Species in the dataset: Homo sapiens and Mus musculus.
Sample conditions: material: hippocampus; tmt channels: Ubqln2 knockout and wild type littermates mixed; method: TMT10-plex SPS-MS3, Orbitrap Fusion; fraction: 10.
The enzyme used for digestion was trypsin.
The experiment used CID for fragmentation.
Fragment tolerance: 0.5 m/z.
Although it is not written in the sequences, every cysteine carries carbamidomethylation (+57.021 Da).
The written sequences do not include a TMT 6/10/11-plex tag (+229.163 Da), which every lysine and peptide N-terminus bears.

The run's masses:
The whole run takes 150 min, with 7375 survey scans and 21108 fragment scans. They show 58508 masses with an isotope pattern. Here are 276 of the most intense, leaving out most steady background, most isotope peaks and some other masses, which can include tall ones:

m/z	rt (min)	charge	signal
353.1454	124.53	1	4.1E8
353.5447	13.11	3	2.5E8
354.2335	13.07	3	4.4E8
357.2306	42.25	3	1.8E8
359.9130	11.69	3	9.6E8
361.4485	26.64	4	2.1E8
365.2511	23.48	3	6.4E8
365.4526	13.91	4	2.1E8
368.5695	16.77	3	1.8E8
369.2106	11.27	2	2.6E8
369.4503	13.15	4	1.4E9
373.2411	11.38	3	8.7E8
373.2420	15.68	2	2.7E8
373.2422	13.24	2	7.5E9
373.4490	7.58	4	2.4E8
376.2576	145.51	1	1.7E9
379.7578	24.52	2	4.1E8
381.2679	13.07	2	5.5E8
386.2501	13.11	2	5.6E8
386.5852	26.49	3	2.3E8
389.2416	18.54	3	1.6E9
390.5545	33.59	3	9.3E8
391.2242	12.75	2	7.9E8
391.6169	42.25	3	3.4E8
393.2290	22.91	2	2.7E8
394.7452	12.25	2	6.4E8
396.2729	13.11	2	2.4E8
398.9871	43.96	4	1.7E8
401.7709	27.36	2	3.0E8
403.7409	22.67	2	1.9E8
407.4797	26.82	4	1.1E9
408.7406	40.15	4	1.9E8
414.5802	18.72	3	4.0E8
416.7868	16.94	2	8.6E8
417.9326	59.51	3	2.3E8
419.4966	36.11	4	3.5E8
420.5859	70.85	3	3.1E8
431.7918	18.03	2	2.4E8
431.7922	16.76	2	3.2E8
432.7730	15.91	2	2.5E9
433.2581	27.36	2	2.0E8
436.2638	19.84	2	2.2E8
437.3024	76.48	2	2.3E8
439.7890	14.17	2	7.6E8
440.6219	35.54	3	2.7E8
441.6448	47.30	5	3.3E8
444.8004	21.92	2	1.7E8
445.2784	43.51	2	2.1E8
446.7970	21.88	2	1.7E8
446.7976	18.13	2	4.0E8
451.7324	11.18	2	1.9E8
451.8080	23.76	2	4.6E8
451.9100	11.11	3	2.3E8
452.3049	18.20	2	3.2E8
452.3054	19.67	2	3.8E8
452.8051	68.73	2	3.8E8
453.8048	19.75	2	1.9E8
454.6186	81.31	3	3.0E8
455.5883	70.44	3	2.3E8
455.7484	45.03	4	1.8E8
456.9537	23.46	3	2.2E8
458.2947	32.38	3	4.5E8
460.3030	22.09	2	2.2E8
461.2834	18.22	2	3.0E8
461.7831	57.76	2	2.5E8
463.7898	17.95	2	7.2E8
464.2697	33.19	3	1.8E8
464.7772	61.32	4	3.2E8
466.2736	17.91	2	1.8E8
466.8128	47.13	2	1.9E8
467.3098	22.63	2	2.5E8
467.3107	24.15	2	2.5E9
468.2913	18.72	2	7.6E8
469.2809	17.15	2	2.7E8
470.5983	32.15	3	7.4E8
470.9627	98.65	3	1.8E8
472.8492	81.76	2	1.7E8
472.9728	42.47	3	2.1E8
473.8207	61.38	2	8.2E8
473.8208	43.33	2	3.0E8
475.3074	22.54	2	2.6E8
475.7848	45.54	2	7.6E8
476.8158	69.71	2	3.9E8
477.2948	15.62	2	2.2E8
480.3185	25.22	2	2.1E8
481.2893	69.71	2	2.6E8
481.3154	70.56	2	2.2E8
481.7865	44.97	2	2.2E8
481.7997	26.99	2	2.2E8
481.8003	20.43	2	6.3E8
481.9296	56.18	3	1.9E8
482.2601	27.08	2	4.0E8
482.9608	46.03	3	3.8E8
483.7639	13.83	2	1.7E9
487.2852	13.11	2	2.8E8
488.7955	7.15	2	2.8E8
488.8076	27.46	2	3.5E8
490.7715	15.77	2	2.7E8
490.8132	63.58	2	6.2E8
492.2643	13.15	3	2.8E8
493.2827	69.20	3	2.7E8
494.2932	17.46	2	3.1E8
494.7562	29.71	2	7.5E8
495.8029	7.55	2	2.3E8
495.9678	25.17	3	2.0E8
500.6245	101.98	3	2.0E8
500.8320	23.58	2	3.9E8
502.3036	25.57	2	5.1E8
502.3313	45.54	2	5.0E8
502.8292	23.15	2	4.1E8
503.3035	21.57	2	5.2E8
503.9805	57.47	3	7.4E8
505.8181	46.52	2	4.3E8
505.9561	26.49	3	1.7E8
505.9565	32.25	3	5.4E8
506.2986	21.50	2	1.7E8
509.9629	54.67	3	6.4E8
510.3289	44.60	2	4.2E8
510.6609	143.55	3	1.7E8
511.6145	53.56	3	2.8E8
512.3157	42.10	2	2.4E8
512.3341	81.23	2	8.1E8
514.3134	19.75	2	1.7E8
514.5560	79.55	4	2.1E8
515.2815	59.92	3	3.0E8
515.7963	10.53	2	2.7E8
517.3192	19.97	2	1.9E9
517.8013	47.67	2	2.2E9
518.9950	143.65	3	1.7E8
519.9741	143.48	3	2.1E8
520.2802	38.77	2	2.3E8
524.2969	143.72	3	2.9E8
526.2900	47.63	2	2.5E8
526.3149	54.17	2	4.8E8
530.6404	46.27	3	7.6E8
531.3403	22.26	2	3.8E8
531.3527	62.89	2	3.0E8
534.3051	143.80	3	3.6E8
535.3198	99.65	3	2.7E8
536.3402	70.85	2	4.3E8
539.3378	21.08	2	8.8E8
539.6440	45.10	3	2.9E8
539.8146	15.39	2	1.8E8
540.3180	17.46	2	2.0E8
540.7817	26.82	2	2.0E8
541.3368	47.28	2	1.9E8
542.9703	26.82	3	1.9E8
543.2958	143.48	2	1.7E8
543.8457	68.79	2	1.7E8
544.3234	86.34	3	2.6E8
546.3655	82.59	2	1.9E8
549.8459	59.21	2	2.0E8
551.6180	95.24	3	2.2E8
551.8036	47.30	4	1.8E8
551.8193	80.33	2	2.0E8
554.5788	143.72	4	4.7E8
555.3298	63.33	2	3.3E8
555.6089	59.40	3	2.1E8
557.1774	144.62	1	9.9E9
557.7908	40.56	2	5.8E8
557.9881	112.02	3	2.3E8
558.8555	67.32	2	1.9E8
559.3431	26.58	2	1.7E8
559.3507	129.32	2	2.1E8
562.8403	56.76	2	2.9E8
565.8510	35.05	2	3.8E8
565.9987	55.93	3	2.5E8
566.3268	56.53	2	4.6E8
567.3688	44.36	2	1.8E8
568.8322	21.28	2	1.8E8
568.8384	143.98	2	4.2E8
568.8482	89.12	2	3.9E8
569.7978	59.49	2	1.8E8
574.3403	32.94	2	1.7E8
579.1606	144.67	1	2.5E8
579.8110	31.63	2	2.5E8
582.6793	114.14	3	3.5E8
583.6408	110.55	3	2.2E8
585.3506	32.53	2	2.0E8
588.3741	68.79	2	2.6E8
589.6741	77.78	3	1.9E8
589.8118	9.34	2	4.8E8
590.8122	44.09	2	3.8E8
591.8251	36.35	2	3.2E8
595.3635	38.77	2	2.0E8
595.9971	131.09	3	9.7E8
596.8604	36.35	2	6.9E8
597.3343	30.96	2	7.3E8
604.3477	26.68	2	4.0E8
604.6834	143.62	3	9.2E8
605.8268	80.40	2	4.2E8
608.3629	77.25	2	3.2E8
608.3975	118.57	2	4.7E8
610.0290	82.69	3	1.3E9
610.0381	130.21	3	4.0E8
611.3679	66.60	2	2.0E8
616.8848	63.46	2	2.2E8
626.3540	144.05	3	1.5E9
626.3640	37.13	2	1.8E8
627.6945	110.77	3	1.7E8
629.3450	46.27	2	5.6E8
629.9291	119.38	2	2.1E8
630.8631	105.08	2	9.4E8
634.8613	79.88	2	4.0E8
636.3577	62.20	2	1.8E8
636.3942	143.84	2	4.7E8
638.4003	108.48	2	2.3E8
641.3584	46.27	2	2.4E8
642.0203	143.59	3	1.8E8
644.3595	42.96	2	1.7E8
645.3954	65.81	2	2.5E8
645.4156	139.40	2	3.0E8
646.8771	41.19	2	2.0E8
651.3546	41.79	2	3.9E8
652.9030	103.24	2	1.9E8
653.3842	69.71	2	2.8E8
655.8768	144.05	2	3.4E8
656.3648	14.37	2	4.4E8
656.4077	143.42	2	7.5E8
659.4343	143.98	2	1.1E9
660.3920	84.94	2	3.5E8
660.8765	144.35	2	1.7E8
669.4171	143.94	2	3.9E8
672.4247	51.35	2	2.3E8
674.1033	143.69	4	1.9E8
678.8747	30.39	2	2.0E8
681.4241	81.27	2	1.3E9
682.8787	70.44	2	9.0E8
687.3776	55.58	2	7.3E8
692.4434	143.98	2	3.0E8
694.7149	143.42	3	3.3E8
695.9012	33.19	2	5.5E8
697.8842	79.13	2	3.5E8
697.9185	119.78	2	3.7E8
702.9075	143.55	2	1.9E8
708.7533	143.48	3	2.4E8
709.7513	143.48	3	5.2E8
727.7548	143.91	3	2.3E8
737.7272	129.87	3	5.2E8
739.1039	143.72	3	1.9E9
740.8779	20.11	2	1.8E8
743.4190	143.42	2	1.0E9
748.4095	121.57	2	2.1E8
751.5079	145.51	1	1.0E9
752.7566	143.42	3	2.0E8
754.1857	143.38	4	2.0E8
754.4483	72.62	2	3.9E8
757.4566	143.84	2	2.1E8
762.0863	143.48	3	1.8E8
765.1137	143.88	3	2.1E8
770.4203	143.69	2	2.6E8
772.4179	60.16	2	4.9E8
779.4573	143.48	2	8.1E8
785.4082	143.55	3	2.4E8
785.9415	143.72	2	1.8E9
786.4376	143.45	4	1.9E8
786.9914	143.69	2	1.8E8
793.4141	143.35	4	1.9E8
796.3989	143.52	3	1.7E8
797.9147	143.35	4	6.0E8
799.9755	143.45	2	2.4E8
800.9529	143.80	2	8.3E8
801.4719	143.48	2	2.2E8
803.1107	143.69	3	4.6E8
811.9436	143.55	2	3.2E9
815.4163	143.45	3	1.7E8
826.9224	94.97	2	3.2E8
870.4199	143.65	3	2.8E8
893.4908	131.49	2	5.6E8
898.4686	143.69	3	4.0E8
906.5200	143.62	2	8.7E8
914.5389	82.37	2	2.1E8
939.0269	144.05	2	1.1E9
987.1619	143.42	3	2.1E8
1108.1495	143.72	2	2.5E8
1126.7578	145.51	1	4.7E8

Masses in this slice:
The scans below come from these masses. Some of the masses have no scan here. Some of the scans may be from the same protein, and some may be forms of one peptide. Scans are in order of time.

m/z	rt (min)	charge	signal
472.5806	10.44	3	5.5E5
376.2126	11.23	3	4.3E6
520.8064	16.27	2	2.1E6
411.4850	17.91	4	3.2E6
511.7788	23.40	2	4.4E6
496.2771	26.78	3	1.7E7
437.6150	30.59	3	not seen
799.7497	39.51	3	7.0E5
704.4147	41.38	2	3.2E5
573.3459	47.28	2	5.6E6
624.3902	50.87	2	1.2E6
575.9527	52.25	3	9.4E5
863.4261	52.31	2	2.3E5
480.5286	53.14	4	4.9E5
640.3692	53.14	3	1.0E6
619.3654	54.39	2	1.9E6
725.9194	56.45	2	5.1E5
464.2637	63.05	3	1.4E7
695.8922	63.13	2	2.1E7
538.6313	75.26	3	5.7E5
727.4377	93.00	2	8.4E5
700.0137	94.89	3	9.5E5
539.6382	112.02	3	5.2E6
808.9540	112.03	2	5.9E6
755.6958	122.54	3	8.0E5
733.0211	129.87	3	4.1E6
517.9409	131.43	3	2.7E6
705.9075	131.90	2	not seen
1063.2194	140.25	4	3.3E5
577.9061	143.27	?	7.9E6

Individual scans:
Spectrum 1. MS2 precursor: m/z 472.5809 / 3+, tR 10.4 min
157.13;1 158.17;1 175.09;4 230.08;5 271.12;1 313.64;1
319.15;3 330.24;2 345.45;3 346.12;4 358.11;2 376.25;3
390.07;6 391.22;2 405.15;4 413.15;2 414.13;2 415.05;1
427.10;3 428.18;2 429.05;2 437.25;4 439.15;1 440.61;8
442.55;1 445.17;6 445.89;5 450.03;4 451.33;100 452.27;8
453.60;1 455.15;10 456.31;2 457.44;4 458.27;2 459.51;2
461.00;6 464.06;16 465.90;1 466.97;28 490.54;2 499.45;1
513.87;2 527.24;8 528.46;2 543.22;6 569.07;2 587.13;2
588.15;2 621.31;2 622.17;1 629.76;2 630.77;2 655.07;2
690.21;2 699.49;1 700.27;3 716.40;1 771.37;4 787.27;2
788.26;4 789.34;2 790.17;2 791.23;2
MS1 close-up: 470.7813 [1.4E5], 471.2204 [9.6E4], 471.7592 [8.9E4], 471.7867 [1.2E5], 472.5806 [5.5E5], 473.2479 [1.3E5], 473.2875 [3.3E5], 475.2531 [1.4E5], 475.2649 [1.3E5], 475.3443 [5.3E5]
Interpretation: ALEM[+15.9949]AQHSQR
Assignment confidence: firm
Other possibilities: n/a
From: Serine/threonine-protein kinase BRSK1 (Brsk1, Q5RJI5)
Peak assignments: y1 at 175.09; y3 at 390.07; y3 13C at 391.22; b2 at 414.13; y7²⁺ at 437.25; prec-H2O³⁺ at 466.97; b7²⁺ at 513.87; y4 at 527.24; b3 at 543.22; b9²⁺ at 621.31; b4 at 690.21

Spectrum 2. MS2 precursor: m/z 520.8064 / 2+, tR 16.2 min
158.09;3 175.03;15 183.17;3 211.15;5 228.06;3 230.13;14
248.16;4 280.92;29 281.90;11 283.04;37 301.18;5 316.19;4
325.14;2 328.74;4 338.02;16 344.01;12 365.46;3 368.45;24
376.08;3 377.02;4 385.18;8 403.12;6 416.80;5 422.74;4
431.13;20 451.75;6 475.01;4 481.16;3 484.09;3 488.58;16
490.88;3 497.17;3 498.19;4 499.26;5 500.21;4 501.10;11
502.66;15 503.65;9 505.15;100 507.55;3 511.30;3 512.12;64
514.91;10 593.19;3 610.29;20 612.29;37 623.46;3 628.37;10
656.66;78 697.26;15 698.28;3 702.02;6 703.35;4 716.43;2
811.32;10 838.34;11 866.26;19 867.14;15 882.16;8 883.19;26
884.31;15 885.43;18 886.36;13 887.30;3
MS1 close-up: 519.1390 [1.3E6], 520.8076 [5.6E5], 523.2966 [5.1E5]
Interpretation: NSPQPLR
Assignment confidence: fair
Other possibilities: n/a
From: Isoform 2 of Serine/threonine-protein kinase TAO2 (Taok2, Q6ZQ29-2) (or a close relative), if the peptide is right
Peak assignments: y1-NH3 at 158.09; y1 at 175.03; a1 at 316.19; b1 at 344.01; y3 at 385.18; a2 at 403.12; b2 at 431.13; b3-NH3 at 511.30; prec-H2O²⁺ at 512.12; y5-NH3 at 593.19; y5 at 610.29; y6 at 697.26; y6 13C at 698.28; b6 at 866.26

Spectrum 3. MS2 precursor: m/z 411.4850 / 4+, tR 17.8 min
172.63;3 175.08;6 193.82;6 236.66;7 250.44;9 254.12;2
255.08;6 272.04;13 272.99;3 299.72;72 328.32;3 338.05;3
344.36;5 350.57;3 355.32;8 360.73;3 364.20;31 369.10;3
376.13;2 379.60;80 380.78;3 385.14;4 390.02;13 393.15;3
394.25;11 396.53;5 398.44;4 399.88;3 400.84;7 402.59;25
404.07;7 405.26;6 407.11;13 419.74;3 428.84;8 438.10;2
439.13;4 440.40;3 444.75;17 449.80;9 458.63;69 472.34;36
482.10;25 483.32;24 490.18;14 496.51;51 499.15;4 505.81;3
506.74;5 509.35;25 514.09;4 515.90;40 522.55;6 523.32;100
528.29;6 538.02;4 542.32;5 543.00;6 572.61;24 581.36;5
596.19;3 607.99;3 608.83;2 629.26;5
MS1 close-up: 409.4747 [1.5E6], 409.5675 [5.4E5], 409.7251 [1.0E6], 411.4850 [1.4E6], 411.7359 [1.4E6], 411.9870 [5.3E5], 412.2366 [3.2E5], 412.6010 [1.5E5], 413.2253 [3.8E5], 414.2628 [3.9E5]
Interpretation: RNLSSEEVARPR
Assignment confidence: firm
Other possibilities: n/a
From: SH3-containing GRB2-like protein 3-interacting protein 1 (Sgip1, Q8VD37)
Peak assignments: y1 at 175.08; y4²⁺ or b2²⁺ at 250.44; y2 at 272.04; y5²⁺ at 299.72; y6²⁺ at 364.20; b5²⁺ at 394.25; prec-H2O⁴⁺ at 407.11; y7²⁺ at 428.84; b6-H2O²⁺ at 449.80; b6²⁺ at 458.63; a2 or y8²⁺ at 472.34; y9²⁺ at 515.90; b7²⁺ at 523.32; y10²⁺ at 572.61

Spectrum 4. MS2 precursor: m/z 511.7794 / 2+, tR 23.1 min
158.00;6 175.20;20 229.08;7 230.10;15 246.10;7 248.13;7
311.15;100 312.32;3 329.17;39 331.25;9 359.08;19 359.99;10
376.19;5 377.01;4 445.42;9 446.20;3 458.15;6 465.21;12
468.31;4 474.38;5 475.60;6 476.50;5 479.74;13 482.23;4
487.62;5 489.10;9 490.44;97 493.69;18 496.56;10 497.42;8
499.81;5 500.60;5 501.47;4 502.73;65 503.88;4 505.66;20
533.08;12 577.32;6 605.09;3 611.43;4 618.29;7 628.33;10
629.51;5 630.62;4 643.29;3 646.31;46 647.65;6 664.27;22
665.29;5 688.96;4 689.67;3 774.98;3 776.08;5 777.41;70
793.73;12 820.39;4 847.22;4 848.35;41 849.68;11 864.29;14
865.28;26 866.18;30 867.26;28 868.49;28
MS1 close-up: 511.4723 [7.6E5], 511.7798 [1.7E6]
Interpretation: ESSLMAR
Assignment confidence: tentative
Other possibilities: ESSIMAR - tentative
The I/L forms fit the peaks equally well.
From: Ral GTPase-activating protein subunit beta (Ralgapb, Q8BQZ4)
Peak assignments, taking the likeliest candidate: y1-NH3 at 158.00; y1 at 175.20; y2-NH3 at 229.08; y2 at 246.10; a1 at 331.25; b1 at 359.08; y4 at 490.44; prec-H2O²⁺ at 502.73; b3 at 533.08; y5 at 577.32; a4 at 618.29; b4-H2O at 628.33; b4-H2O 13C at 629.51; b4 at 646.31; y6 at 664.27; y6 13C at 665.29; b5 at 777.41; a6 at 820.39; b6 at 848.35

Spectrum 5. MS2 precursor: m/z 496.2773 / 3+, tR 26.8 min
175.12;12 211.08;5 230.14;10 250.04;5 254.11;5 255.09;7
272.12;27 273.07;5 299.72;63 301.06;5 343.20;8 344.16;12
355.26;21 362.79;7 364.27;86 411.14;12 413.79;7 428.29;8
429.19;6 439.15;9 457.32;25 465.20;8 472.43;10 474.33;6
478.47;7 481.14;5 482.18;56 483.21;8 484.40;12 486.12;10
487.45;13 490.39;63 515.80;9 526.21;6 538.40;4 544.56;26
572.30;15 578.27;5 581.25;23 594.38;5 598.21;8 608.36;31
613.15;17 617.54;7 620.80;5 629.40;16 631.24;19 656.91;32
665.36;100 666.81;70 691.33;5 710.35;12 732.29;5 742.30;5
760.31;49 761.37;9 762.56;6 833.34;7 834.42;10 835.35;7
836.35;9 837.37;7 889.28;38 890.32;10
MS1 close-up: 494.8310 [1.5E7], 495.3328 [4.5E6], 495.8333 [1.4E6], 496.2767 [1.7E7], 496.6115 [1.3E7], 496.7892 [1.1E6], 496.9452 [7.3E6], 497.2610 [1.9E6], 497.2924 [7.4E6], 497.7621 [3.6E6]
Compared with scan 3, this peptide measures about 156.10 Da lighter. Recurring here: scan 3's y1, y2, y5²⁺, y6²⁺, y9²⁺ and y10²⁺.
Interpretation: NLSSEEVARPR
Assignment confidence: firm
Other possibilities: n/a
From: SH3-containing GRB2-like protein 3-interacting protein 1 (Sgip1, Q8VD37)
Peak assignments: y1 at 175.12; y2-H2O at 254.11; y2-NH3 at 255.09; y2 at 272.12; y5²⁺ at 299.72; b1 at 344.16; y6-H2O²⁺ at 355.26; y6²⁺ at 364.27; y3-NH3 at 411.14; y3 at 428.29; b2-H2O at 439.15; b2 at 457.32; y8²⁺ at 472.43; prec-H2O³⁺ at 490.39; y9²⁺ at 515.80; b3-H2O at 526.21; y10²⁺ at 572.30; y5 at 598.21; b9²⁺ at 608.36; b4 at 631.24; b10²⁺ at 656.91; b5-H2O at 742.30; b5 at 760.31; b5 13C at 761.37; b6 at 889.28; b6 13C at 890.32

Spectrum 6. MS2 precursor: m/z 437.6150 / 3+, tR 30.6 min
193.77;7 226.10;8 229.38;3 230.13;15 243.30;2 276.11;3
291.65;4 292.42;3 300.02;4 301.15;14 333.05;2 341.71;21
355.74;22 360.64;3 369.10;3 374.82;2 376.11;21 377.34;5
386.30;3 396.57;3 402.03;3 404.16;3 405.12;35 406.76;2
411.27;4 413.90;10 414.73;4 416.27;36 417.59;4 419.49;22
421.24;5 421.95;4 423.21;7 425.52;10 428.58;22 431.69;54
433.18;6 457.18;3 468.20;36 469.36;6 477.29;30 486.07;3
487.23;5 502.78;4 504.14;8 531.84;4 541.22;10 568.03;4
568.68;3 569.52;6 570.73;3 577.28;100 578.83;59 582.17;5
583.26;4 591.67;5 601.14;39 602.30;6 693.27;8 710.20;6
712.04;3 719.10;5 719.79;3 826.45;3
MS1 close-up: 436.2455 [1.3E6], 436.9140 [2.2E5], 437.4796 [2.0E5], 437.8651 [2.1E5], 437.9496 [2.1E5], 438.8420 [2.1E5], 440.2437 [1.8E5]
Interpretation: RVPQPQK
Assignment confidence: firm
Other possibilities: n/a
From: Astrotactin-1 (Astn1, Q61137)
Peak assignments: y3²⁺ at 301.15; b4²⁺ at 355.74; y1 at 376.11; y5²⁺ at 413.90; prec-H2O³⁺ at 431.69; a2 at 457.18; b6²⁺ at 468.20; y2 at 504.14; b3 at 582.17; y3 at 601.14; y3 13C at 602.30; b4-NH3 at 693.27; b4 at 710.20; y5 at 826.45

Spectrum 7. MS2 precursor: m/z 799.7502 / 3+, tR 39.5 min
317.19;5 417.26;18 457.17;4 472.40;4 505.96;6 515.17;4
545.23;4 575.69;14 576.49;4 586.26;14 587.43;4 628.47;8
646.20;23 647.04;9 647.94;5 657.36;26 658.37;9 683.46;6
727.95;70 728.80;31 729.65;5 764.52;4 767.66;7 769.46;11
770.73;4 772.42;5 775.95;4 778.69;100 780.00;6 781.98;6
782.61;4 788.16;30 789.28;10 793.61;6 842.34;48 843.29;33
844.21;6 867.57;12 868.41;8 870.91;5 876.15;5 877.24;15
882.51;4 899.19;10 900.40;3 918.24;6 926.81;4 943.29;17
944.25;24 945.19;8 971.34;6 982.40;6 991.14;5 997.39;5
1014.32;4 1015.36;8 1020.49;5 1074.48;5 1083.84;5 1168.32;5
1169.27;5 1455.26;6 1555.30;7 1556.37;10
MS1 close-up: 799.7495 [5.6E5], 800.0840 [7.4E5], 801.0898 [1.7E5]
Interpretation: SPTAAPQQSASQATPVTQGQGR
Assignment confidence: firm
Other possibilities: n/a
From: Synapsin-1 (Syn1, O88935)
Peak assignments: b1 at 317.19; y4 at 417.26; y9²⁺ at 472.40; b3 at 515.17; y5 at 545.23; b4 at 586.26; b4 13C at 587.43; y6 at 646.20; y6 13C at 647.04; b5 at 657.36; b5 13C at 658.37; b12-H2O²⁺ at 683.46; b13²⁺ at 727.95; b14-H2O²⁺ at 769.46; b14²⁺ at 778.69; y8 at 842.34; y8 13C at 843.29; b16-H2O²⁺ at 867.57; y17²⁺ at 870.91; b7 at 882.51; b17²⁺ at 926.81; y9 at 943.29; b18²⁺ at 991.14; y10-NH3 at 997.39; y10 at 1014.32; b20-H2O²⁺ at 1074.48

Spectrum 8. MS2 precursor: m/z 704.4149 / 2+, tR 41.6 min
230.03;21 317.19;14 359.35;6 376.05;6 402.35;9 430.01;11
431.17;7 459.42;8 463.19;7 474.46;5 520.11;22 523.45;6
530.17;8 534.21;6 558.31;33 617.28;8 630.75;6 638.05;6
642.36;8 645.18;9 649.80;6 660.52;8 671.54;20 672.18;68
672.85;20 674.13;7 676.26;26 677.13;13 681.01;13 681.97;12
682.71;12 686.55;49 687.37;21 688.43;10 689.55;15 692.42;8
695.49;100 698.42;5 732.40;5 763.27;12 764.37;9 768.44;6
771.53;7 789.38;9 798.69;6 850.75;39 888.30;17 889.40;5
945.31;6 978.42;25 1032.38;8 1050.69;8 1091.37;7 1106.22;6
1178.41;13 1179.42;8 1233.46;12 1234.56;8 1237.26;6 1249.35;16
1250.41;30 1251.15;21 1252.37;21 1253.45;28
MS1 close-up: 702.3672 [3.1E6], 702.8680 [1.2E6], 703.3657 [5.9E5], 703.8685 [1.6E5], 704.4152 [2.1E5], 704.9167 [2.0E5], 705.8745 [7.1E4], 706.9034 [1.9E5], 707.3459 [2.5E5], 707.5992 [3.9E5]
Interpretation: SLQSSGVGSK
Assignment confidence: firm
Other possibilities: n/a
From: Stalled ribosome sensor GCN1 (Gcn1, E9PVA8)
Peak assignments: b1 at 317.19; y1 at 376.05; a2 at 402.35; b2 at 430.01; y2 at 463.19; y3 at 520.11; a3 at 530.17; b3 at 558.31; a4 at 617.28; b4 at 645.18; y5 at 676.26; y5 13C at 677.13; prec-H2O²⁺ at 695.49; b5 at 732.40; y6 at 763.27; b6 at 789.38; y7 at 850.75; b7 at 888.30; b7 13C at 889.40; b8 at 945.31; y8 at 978.42; b9 at 1032.38; y9 at 1091.37

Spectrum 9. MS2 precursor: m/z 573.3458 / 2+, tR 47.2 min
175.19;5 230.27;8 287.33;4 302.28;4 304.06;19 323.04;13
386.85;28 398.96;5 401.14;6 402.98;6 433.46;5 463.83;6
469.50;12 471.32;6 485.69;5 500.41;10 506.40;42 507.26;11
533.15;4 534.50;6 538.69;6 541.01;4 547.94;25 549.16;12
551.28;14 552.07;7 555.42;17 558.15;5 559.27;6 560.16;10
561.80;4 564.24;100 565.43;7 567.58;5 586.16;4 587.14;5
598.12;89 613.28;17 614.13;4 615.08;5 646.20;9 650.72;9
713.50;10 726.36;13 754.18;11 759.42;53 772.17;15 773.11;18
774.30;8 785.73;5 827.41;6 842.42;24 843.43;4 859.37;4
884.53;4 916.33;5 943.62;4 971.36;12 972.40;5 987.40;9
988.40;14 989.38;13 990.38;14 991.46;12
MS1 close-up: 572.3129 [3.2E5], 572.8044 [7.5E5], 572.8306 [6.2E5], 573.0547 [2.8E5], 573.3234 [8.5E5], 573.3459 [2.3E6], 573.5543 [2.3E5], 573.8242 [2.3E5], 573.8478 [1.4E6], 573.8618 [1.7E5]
Interpretation: GNVLLTGSR
Assignment confidence: firm
Other possibilities: n/a
From: HECT-type E3 ubiquitin transferase (Herc1, E9PZP8)
Peak assignments: y1 at 175.19; b2 at 401.14; b3 at 500.41; y5 at 533.15; prec-H2O²⁺ at 564.24; b4 at 613.28; b4 13C at 614.13; y6 at 646.20; b5 at 726.36; b6 at 827.41; y8-NH3 at 842.42; y8-NH3 13C at 843.43; y8 at 859.37; b7 at 884.53; b8 at 971.36; b8 13C at 972.40

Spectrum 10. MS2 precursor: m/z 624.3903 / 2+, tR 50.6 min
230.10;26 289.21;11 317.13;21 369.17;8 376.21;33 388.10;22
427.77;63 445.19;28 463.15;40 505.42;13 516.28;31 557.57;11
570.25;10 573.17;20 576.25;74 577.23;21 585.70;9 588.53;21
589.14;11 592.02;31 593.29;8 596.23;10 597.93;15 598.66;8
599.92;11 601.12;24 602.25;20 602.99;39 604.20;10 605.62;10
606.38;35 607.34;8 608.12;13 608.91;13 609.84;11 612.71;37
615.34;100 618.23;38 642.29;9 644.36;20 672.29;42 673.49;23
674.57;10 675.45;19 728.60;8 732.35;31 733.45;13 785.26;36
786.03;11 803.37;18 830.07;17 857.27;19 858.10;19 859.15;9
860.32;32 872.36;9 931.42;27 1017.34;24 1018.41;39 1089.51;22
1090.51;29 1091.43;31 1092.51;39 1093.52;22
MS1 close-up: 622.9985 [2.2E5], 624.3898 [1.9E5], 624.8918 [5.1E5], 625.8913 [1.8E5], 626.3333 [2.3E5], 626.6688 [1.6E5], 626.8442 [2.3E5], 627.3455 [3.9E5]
Interpretation: SAGAGVISK
Assignment confidence: firm
Other possibilities: n/a
From: 60S ribosomal export protein NMD3 (Nmd3, Q99L48)
Peak assignments: b1 at 317.13; y1 at 376.21; b2 at 388.10; b3 or y2-H2O at 445.19; y2 at 463.15; b4 at 516.28; b5 at 573.17; y3 at 576.25; y3 13C at 577.23; prec-H2O²⁺ at 615.34; b6 at 672.29; b6 13C at 673.49; y4 at 675.45; y5 at 732.35; y5 13C at 733.45; b7 at 785.26; y6 at 803.37; y7 at 860.32; b8 at 872.36; y8 at 931.42

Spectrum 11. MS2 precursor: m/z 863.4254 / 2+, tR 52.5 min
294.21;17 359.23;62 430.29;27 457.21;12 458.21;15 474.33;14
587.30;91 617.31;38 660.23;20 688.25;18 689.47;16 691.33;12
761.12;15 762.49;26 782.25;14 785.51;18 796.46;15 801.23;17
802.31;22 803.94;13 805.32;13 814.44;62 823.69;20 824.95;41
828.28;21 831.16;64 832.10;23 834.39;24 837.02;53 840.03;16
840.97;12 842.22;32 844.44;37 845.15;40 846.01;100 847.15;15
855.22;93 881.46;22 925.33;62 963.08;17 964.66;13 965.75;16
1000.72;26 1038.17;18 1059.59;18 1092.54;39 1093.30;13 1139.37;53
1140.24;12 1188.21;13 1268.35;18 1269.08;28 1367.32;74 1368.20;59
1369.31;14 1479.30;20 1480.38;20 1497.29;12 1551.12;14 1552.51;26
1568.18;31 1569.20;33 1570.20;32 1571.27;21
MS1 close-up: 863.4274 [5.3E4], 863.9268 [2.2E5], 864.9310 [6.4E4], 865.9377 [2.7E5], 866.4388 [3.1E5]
Interpretation: EVETLYQCQGNR
Assignment confidence: firm
Other possibilities: n/a
From: MAP kinase-interacting serine/threonine-protein kinase 1 (Mknk1, O08605)
Peak assignments: b1 at 359.23; a2 at 430.29; y4-NH3 at 457.21; b2 at 458.21; y4 at 474.33; b3 at 587.30; b4 at 688.25; prec-NH3²⁺ at 855.22; y7 at 925.33; b7 at 1092.54; y9 at 1139.37; y9 13C at 1140.24

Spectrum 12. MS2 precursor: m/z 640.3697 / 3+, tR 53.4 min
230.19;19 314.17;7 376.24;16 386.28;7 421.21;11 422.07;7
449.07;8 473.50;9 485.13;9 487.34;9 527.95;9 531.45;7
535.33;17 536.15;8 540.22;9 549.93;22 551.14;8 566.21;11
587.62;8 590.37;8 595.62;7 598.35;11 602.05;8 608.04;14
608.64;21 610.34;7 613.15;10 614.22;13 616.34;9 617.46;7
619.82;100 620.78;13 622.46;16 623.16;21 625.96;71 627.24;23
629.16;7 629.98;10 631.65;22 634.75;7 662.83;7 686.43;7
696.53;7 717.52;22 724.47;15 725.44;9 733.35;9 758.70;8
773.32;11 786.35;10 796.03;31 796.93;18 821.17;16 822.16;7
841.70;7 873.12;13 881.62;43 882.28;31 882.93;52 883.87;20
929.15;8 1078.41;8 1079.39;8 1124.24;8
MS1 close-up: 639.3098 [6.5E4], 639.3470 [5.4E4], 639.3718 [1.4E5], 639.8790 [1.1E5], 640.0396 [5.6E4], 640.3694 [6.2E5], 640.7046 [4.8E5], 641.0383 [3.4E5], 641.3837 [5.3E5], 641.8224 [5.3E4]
Interpretation: VGTPTRPCPPPPGK
Assignment confidence: firm
Other possibilities: n/a
From: Epidermal growth factor receptor substrate 15 (Eps15, P42567)
Peak assignments: y4²⁺ at 314.17; y1 at 376.24; b2 at 386.28; b6²⁺ at 421.21; b3 at 487.34; y8²⁺ at 540.22; b8²⁺ at 549.93; b4-H2O at 566.21; b9²⁺ at 598.35; y4-NH3 at 610.34; y4 at 627.24; b11-H2O²⁺ at 686.43; y5 at 724.47; y5 13C at 725.44; y13²⁺ at 796.03; y8 at 1078.41

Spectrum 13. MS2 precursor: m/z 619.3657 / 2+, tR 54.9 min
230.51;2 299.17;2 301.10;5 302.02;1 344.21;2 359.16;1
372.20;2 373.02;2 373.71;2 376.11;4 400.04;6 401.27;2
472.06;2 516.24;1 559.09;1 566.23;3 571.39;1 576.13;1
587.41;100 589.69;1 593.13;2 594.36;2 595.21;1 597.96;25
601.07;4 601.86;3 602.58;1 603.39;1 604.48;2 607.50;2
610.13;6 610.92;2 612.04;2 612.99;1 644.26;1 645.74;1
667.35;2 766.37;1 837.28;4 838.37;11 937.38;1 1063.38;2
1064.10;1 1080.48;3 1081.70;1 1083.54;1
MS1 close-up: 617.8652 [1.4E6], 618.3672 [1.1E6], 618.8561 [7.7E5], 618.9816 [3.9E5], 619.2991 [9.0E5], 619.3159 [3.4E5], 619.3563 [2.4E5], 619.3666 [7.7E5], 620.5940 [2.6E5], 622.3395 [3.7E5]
Interpretation: no confident match

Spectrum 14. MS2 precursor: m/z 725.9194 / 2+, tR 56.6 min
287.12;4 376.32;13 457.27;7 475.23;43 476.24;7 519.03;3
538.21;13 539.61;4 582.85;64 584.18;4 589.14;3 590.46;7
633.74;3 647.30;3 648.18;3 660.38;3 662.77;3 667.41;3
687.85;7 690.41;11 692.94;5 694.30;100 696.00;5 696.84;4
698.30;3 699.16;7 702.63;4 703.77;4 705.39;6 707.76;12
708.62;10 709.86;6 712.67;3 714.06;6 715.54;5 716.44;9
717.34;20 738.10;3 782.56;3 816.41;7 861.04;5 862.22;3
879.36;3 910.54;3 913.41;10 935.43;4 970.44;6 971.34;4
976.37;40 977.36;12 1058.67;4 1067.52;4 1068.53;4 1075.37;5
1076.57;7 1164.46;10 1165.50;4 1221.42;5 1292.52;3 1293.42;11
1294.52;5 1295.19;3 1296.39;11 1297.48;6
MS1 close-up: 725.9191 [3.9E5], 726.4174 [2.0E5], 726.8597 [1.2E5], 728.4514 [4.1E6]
Interpretation: GPPGPPEDVK
Assignment confidence: firm
Other possibilities: n/a
From: Contactin-6 (Cntn6, Q9JMB8)
Peak assignments: b1 at 287.12; y1 at 376.32; y2 at 475.23; y2 13C at 476.24; b4 at 538.21; y9²⁺ at 582.85; y5 at 816.41; y6 at 913.41; y7 at 970.44; y7 13C at 971.34; b8 at 976.37; b8 13C at 977.36; y8 at 1067.52; b9 at 1075.37; y9 at 1164.46; y9 13C at 1165.50

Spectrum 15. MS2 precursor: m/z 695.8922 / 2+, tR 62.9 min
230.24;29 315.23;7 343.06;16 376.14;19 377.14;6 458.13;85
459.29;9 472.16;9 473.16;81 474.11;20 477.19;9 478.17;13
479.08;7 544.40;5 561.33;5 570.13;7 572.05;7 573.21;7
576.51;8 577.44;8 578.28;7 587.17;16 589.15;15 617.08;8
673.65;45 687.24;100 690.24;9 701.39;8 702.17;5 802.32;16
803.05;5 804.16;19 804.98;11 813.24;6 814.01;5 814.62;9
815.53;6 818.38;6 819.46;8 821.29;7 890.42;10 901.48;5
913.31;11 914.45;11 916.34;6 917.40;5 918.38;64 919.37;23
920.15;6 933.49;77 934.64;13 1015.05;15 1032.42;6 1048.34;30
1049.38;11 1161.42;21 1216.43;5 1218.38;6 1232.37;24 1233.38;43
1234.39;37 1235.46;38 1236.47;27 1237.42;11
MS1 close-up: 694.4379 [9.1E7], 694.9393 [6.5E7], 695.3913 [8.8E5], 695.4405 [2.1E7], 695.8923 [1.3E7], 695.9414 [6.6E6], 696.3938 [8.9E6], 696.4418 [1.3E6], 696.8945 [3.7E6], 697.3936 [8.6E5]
Interpretation: LDMTNNPK
Assignment confidence: firm
Other possibilities: n/a
From: Reticulon-3 (Rtn3, Q9ES97)
Peak assignments: a1 at 315.23; b1 at 343.06; y1 at 376.14; y1 13C at 377.14; b2 at 458.13; b2 13C at 459.29; y2 at 473.16; y2 13C at 474.11; y3-NH3 at 570.13; y3 at 587.17; b3 at 589.15; b4 at 690.24; y4 at 701.39; y5 at 802.32; b5 at 804.16; b5 13C at 804.98; y6-NH3 at 916.34; b6 at 918.38; b6 13C at 919.37; y6 at 933.49; y6 13C at 934.64; y7 at 1048.34; y7 13C at 1049.38

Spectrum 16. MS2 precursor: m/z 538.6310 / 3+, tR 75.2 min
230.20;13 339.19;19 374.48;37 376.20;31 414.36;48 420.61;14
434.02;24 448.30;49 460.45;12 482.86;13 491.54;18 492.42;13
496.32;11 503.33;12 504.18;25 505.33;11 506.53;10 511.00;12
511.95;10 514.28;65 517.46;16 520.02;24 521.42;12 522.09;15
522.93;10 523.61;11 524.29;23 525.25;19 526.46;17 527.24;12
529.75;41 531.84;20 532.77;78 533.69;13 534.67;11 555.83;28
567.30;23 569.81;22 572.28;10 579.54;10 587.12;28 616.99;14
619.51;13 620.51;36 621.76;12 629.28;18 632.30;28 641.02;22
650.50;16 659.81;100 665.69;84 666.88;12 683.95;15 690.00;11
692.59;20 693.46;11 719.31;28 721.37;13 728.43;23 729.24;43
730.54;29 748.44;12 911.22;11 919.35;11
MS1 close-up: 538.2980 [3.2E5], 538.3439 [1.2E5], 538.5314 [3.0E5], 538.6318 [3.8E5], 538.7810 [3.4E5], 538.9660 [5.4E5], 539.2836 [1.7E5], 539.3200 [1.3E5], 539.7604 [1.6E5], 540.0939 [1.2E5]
Interpretation: unassigned

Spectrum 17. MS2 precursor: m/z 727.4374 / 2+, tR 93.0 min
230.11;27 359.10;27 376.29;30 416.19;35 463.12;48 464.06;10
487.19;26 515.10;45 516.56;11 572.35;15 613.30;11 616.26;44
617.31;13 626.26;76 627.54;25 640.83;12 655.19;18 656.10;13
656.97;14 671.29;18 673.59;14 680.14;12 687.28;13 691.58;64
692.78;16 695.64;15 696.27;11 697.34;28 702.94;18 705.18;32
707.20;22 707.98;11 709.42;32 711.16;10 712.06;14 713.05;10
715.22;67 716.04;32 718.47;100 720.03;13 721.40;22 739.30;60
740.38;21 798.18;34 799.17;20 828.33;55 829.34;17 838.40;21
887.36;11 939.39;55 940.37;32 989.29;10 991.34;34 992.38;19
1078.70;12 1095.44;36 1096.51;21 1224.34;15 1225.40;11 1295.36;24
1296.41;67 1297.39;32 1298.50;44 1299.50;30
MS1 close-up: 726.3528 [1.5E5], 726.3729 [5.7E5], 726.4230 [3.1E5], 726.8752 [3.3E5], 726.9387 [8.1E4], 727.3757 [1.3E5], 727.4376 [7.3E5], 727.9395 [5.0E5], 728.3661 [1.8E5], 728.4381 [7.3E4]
Interpretation: EGVTVLYSK
Assignment confidence: firm
Other possibilities: n/a
From: HECT-type E3 ubiquitin transferase (Herc1, E9PZP8)
Peak assignments: b1 or y1-NH3 at 359.10; y1 at 376.29; b2 at 416.19; y2 at 463.12; y2 13C at 464.06; a3 at 487.19; b3 at 515.10; b4 at 616.26; b4 13C at 617.31; y3 at 626.26; a5 at 687.28; b5-H2O at 697.34; b5 at 715.22; b5 13C at 716.04; prec-H2O²⁺ at 718.47; y4 at 739.30; y4 13C at 740.38; b6 at 828.33; b6 13C at 829.34; y5 at 838.40; y6 at 939.39; y6 13C at 940.37; b7 at 991.34; b7 13C at 992.38; y8 at 1095.44; y8 13C at 1096.51

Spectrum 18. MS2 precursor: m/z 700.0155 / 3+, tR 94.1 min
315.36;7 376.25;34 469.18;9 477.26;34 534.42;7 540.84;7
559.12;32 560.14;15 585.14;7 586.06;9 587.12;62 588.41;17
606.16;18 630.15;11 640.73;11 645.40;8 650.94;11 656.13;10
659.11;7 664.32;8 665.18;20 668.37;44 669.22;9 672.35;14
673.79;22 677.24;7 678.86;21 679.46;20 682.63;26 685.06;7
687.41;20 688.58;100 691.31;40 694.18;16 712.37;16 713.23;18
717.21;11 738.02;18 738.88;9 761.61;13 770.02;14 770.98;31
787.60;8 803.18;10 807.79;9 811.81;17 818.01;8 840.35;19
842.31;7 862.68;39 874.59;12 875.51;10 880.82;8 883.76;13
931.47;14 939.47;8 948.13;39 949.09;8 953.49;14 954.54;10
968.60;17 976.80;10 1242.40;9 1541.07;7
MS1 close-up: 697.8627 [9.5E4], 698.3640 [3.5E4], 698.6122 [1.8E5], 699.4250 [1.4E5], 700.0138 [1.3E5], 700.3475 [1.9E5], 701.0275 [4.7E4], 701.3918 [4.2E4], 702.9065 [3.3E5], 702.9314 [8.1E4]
Interpretation: QLQIQIDNQNDPEEGQ
Assignment confidence: good
Other possibilities: n/a
From: G-protein coupled receptor-associated sorting protein 2 (Gprasp2, Q8BUY8)
Peak assignments: b6²⁺ at 477.26; y5 at 559.12; y5 13C at 560.14; y6-H2O or b9²⁺ at 656.13; b4 at 712.37; b10²⁺ at 713.23; b5 at 840.35; b13-H2O²⁺ at 874.59; b13²⁺ at 883.76; b14²⁺ at 948.13; b6 at 953.49; b6 13C at 954.54; b15²⁺ at 976.80

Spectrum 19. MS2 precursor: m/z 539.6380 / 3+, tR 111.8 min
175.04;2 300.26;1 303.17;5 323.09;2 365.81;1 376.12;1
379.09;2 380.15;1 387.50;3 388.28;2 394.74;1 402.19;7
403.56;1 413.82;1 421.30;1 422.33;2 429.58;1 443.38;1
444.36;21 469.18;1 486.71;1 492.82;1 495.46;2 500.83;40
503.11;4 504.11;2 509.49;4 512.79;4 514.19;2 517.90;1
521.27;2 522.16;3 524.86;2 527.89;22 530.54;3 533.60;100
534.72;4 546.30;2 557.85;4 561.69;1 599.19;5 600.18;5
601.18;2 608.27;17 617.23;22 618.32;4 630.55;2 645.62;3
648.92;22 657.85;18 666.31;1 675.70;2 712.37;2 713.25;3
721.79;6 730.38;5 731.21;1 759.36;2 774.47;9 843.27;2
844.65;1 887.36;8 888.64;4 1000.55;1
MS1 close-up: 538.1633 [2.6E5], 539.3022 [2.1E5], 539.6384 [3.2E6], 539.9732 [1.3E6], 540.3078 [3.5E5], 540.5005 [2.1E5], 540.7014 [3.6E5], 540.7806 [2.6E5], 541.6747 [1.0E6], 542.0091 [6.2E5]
Interpretation: VGCVELLNTVQR
Assignment confidence: firm
Other possibilities: n/a
From: Metallophosphoesterase MPPED2 (Mpped2, Q9CZJ0) (or a close relative)
Peak assignments: y1 at 175.04; y2 at 303.17; y3 at 402.19; y7²⁺ at 422.33; b6²⁺ at 444.36; b7²⁺ at 500.83; y4 at 503.11; y4 13C at 504.11; prec-H2O³⁺ at 533.60; b8²⁺ at 557.85; b9²⁺ at 608.27; y5 at 617.23; y5 13C at 618.32; b10-H2O²⁺ at 648.92; b10²⁺ at 657.85; b11²⁺ at 721.79; y6 at 730.38; y6 13C at 731.21; b5 at 774.47; y7 at 843.27; b6 at 887.36

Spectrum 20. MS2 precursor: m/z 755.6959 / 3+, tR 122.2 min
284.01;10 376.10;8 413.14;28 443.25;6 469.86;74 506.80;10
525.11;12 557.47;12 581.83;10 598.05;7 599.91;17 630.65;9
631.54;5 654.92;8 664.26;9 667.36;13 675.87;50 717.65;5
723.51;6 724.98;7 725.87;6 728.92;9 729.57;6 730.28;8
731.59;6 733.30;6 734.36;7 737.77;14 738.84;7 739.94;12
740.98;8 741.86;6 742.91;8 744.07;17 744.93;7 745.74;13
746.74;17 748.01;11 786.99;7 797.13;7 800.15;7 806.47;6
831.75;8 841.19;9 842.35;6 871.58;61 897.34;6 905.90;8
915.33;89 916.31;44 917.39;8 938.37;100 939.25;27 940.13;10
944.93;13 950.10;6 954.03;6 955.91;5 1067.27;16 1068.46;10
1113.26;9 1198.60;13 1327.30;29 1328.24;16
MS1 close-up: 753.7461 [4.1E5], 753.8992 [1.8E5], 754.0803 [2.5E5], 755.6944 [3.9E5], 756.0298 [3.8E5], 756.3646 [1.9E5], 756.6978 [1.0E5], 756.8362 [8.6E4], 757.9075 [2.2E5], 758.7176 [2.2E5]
Interpretation: LWGSGGQPWEPPADDMHR
Assignment confidence: firm
Other possibilities: n/a
From: Spermatogenesis-associated protein 2-like protein (Spata2l, Q8BNN1)
Peak assignments: y3 at 443.25; y8²⁺ at 469.86; y9-H2O²⁺ at 525.11; b9²⁺ at 599.91; b10²⁺ at 664.26; y11²⁺ at 675.87; b5 at 730.28; y12²⁺ at 739.94; y6 at 744.07; y6 13C at 744.93; y7 at 841.19; y7 13C at 842.35; b7-H2O at 897.34; b7 at 915.33; b7 13C at 916.31; y8 at 938.37; y8 13C at 939.25; y9 at 1067.27; y9 13C at 1068.46; b9 at 1198.60

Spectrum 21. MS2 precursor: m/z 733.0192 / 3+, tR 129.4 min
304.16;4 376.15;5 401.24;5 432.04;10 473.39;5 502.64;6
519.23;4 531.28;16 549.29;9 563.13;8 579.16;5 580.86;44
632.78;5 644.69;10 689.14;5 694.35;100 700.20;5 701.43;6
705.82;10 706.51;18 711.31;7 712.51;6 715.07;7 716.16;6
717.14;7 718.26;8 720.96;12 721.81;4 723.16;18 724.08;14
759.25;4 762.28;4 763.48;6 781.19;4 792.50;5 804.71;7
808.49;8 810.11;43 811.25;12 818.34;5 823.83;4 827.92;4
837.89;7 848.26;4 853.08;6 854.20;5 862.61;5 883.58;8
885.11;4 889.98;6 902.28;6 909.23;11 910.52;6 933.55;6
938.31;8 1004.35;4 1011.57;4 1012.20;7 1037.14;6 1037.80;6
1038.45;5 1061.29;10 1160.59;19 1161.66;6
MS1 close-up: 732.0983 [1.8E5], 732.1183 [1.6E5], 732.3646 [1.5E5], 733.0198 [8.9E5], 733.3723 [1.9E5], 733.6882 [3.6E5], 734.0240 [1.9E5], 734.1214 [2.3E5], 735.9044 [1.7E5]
Interpretation: LLCGMEAGVQVSCMQER
Assignment confidence: firm
Other possibilities: n/a
From: Syntaphilin (Snph, Q80U23)
Peak assignments: y2 at 304.16; y3 at 432.04; y8²⁺ at 519.23; b8²⁺ at 531.28; y4 at 563.13; b9²⁺ at 580.86; y11²⁺ at 632.78; b10²⁺ at 644.69; b11²⁺ at 694.35; y5 at 723.16; y6 at 810.11; y6 13C at 811.25; b14²⁺ at 883.58; y7 at 909.23; b7 at 1004.35; b8 at 1061.29; b9 at 1160.59; b9 13C at 1161.66

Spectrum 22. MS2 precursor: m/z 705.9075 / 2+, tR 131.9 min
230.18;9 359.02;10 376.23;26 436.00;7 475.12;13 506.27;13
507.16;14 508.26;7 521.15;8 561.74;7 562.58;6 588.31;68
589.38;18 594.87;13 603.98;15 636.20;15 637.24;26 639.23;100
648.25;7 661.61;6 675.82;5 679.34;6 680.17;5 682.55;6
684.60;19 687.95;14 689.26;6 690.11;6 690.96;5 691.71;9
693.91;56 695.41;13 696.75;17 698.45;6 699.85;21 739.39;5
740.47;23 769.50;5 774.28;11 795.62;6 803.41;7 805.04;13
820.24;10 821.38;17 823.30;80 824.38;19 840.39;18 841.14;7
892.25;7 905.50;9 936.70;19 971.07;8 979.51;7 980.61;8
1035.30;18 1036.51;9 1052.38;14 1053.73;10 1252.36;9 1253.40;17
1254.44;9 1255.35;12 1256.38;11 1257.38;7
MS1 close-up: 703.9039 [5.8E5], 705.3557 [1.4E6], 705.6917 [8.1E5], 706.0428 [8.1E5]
Interpretation: EFMADLVK
Assignment confidence: firm
Other possibilities: n/a
From: Metallophosphoesterase MPPED2 (Mpped2, Q9CZJ0)
Peak assignments: b1 at 359.02; y1 at 376.23; y2 at 475.12; b2 at 506.27; y3 at 588.31; y3 13C at 589.38; b3 at 637.24; prec-H2O²⁺ at 696.75; y5 at 774.28; b5 at 823.30; b5 13C at 824.38; y6 at 905.50; y7 at 1052.38

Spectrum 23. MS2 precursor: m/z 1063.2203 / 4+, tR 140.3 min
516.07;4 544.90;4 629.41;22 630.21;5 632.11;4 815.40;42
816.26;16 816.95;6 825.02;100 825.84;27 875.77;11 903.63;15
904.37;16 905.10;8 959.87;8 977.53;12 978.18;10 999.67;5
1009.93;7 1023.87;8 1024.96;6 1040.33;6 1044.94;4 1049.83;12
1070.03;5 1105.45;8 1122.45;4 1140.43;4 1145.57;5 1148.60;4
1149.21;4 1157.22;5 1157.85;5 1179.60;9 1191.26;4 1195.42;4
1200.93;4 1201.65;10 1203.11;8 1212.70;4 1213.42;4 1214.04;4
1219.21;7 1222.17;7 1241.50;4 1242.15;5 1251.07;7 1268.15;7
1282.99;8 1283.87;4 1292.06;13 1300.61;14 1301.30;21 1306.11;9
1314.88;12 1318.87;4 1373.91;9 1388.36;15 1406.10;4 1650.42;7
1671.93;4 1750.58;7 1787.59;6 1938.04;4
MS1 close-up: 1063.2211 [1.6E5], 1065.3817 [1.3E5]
Interpretation: TGQIWPSDGDSTFQGEADSSFGTPPGYGCAADQAEEQR at M+1
Assignment confidence: good
Other possibilities: n/a
From: Breakpoint cluster region protein (Bcr, Q6PAJ1)
Peak assignments: b4 at 629.41; b4 13C at 630.21; b5 at 815.40; b5 13C at 816.26; y15²⁺ at 825.02; y17²⁺ or b15²⁺ at 904.37; y18²⁺ at 977.53; b7 at 999.67; b19²⁺ at 1105.45; y22²⁺ at 1157.85; b23-H2O²⁺ at 1292.06; b23²⁺ at 1301.30; y25²⁺ at 1314.88; b11 at 1373.91; y26²⁺ at 1388.36

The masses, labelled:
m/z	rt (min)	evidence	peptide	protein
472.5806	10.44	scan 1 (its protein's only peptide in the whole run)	ALEM[+15.9949]AQHSQR	Brsk1 (rests on one peptide)
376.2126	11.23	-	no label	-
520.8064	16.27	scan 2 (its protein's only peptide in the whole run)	NSPQPLR (uncertain)	Taok2 (or a close relative), if the peptide is right (rests on one peptide)
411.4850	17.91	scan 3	RNLSSEEVARPR	Sgip1
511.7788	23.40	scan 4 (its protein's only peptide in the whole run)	ESSLMAR (I or L uncertain)	Ralgapb (rests on one peptide)
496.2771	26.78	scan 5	NLSSEEVARPR	Sgip1
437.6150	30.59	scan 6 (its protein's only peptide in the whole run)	RVPQPQK	Astn1 (rests on one peptide)
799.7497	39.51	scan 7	SPTAAPQQSASQATPVTQGQGR	Syn1
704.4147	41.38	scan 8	SLQSSGVGSK	Gcn1
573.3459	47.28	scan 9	GNVLLTGSR	Herc1
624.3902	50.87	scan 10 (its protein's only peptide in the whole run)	SAGAGVISK	Nmd3 (rests on one peptide)
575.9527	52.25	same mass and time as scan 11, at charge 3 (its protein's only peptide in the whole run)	EVETLYQCQGNR	Mknk1 (rests on one peptide)
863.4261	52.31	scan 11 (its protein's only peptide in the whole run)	EVETLYQCQGNR	Mknk1 (rests on one peptide)
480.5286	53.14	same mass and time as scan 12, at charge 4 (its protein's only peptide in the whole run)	VGTPTRPCPPPPGK	Eps15 (rests on one peptide)
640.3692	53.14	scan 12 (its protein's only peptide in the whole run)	VGTPTRPCPPPPGK	Eps15 (rests on one peptide)
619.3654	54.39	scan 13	no label	-
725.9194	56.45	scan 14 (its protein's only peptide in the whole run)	GPPGPPEDVK	Cntn6 (rests on one peptide)
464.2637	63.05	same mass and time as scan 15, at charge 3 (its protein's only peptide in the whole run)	LDMTNNPK	Rtn3 (rests on one peptide)
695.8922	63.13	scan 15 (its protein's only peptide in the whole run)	LDMTNNPK	Rtn3 (rests on one peptide)
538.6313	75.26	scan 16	no label	-
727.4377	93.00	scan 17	EGVTVLYSK	Herc1
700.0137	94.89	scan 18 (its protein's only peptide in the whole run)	QLQIQIDNQNDPEEGQ	Gprasp2 (rests on one peptide)
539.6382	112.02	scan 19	VGCVELLNTVQR	Mpped2 (or a close relative)
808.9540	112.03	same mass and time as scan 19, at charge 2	VGCVELLNTVQR	Mpped2 (or a close relative)
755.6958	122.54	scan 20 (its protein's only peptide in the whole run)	LWGSGGQPWEPPADDMHR	Spata2l (rests on one peptide)
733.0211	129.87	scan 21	LLCGMEAGVQVSCMQER	Snph
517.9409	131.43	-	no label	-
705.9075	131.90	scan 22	EFMADLVK	Mpped2
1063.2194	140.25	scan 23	TGQIWPSDGDSTFQGEADSSFGTPPGYGCAADQAEEQR at M+1	Bcr
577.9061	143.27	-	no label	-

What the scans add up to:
- Scans 3 and 5: 2 peptides of SH3-containing GRB2-like protein 3-interacting protein 1 (Sgip1, Q8VD37). These scans cover residues 166-177 of its 806 residues.
- Scans 9 and 17: 2 peptides of HECT-type E3 ubiquitin transferase (Herc1, E9PZP8). These scans cover residues 32-40 and 1655-1663 of its 4859 residues.
- Scans 19 and 22: 2 peptides of Metallophosphoesterase MPPED2 (Mpped2, Q9CZJ0). These scans cover residues 125-132 and 230-241 of its 294 residues. 1 of the peptides could also come from a close relative.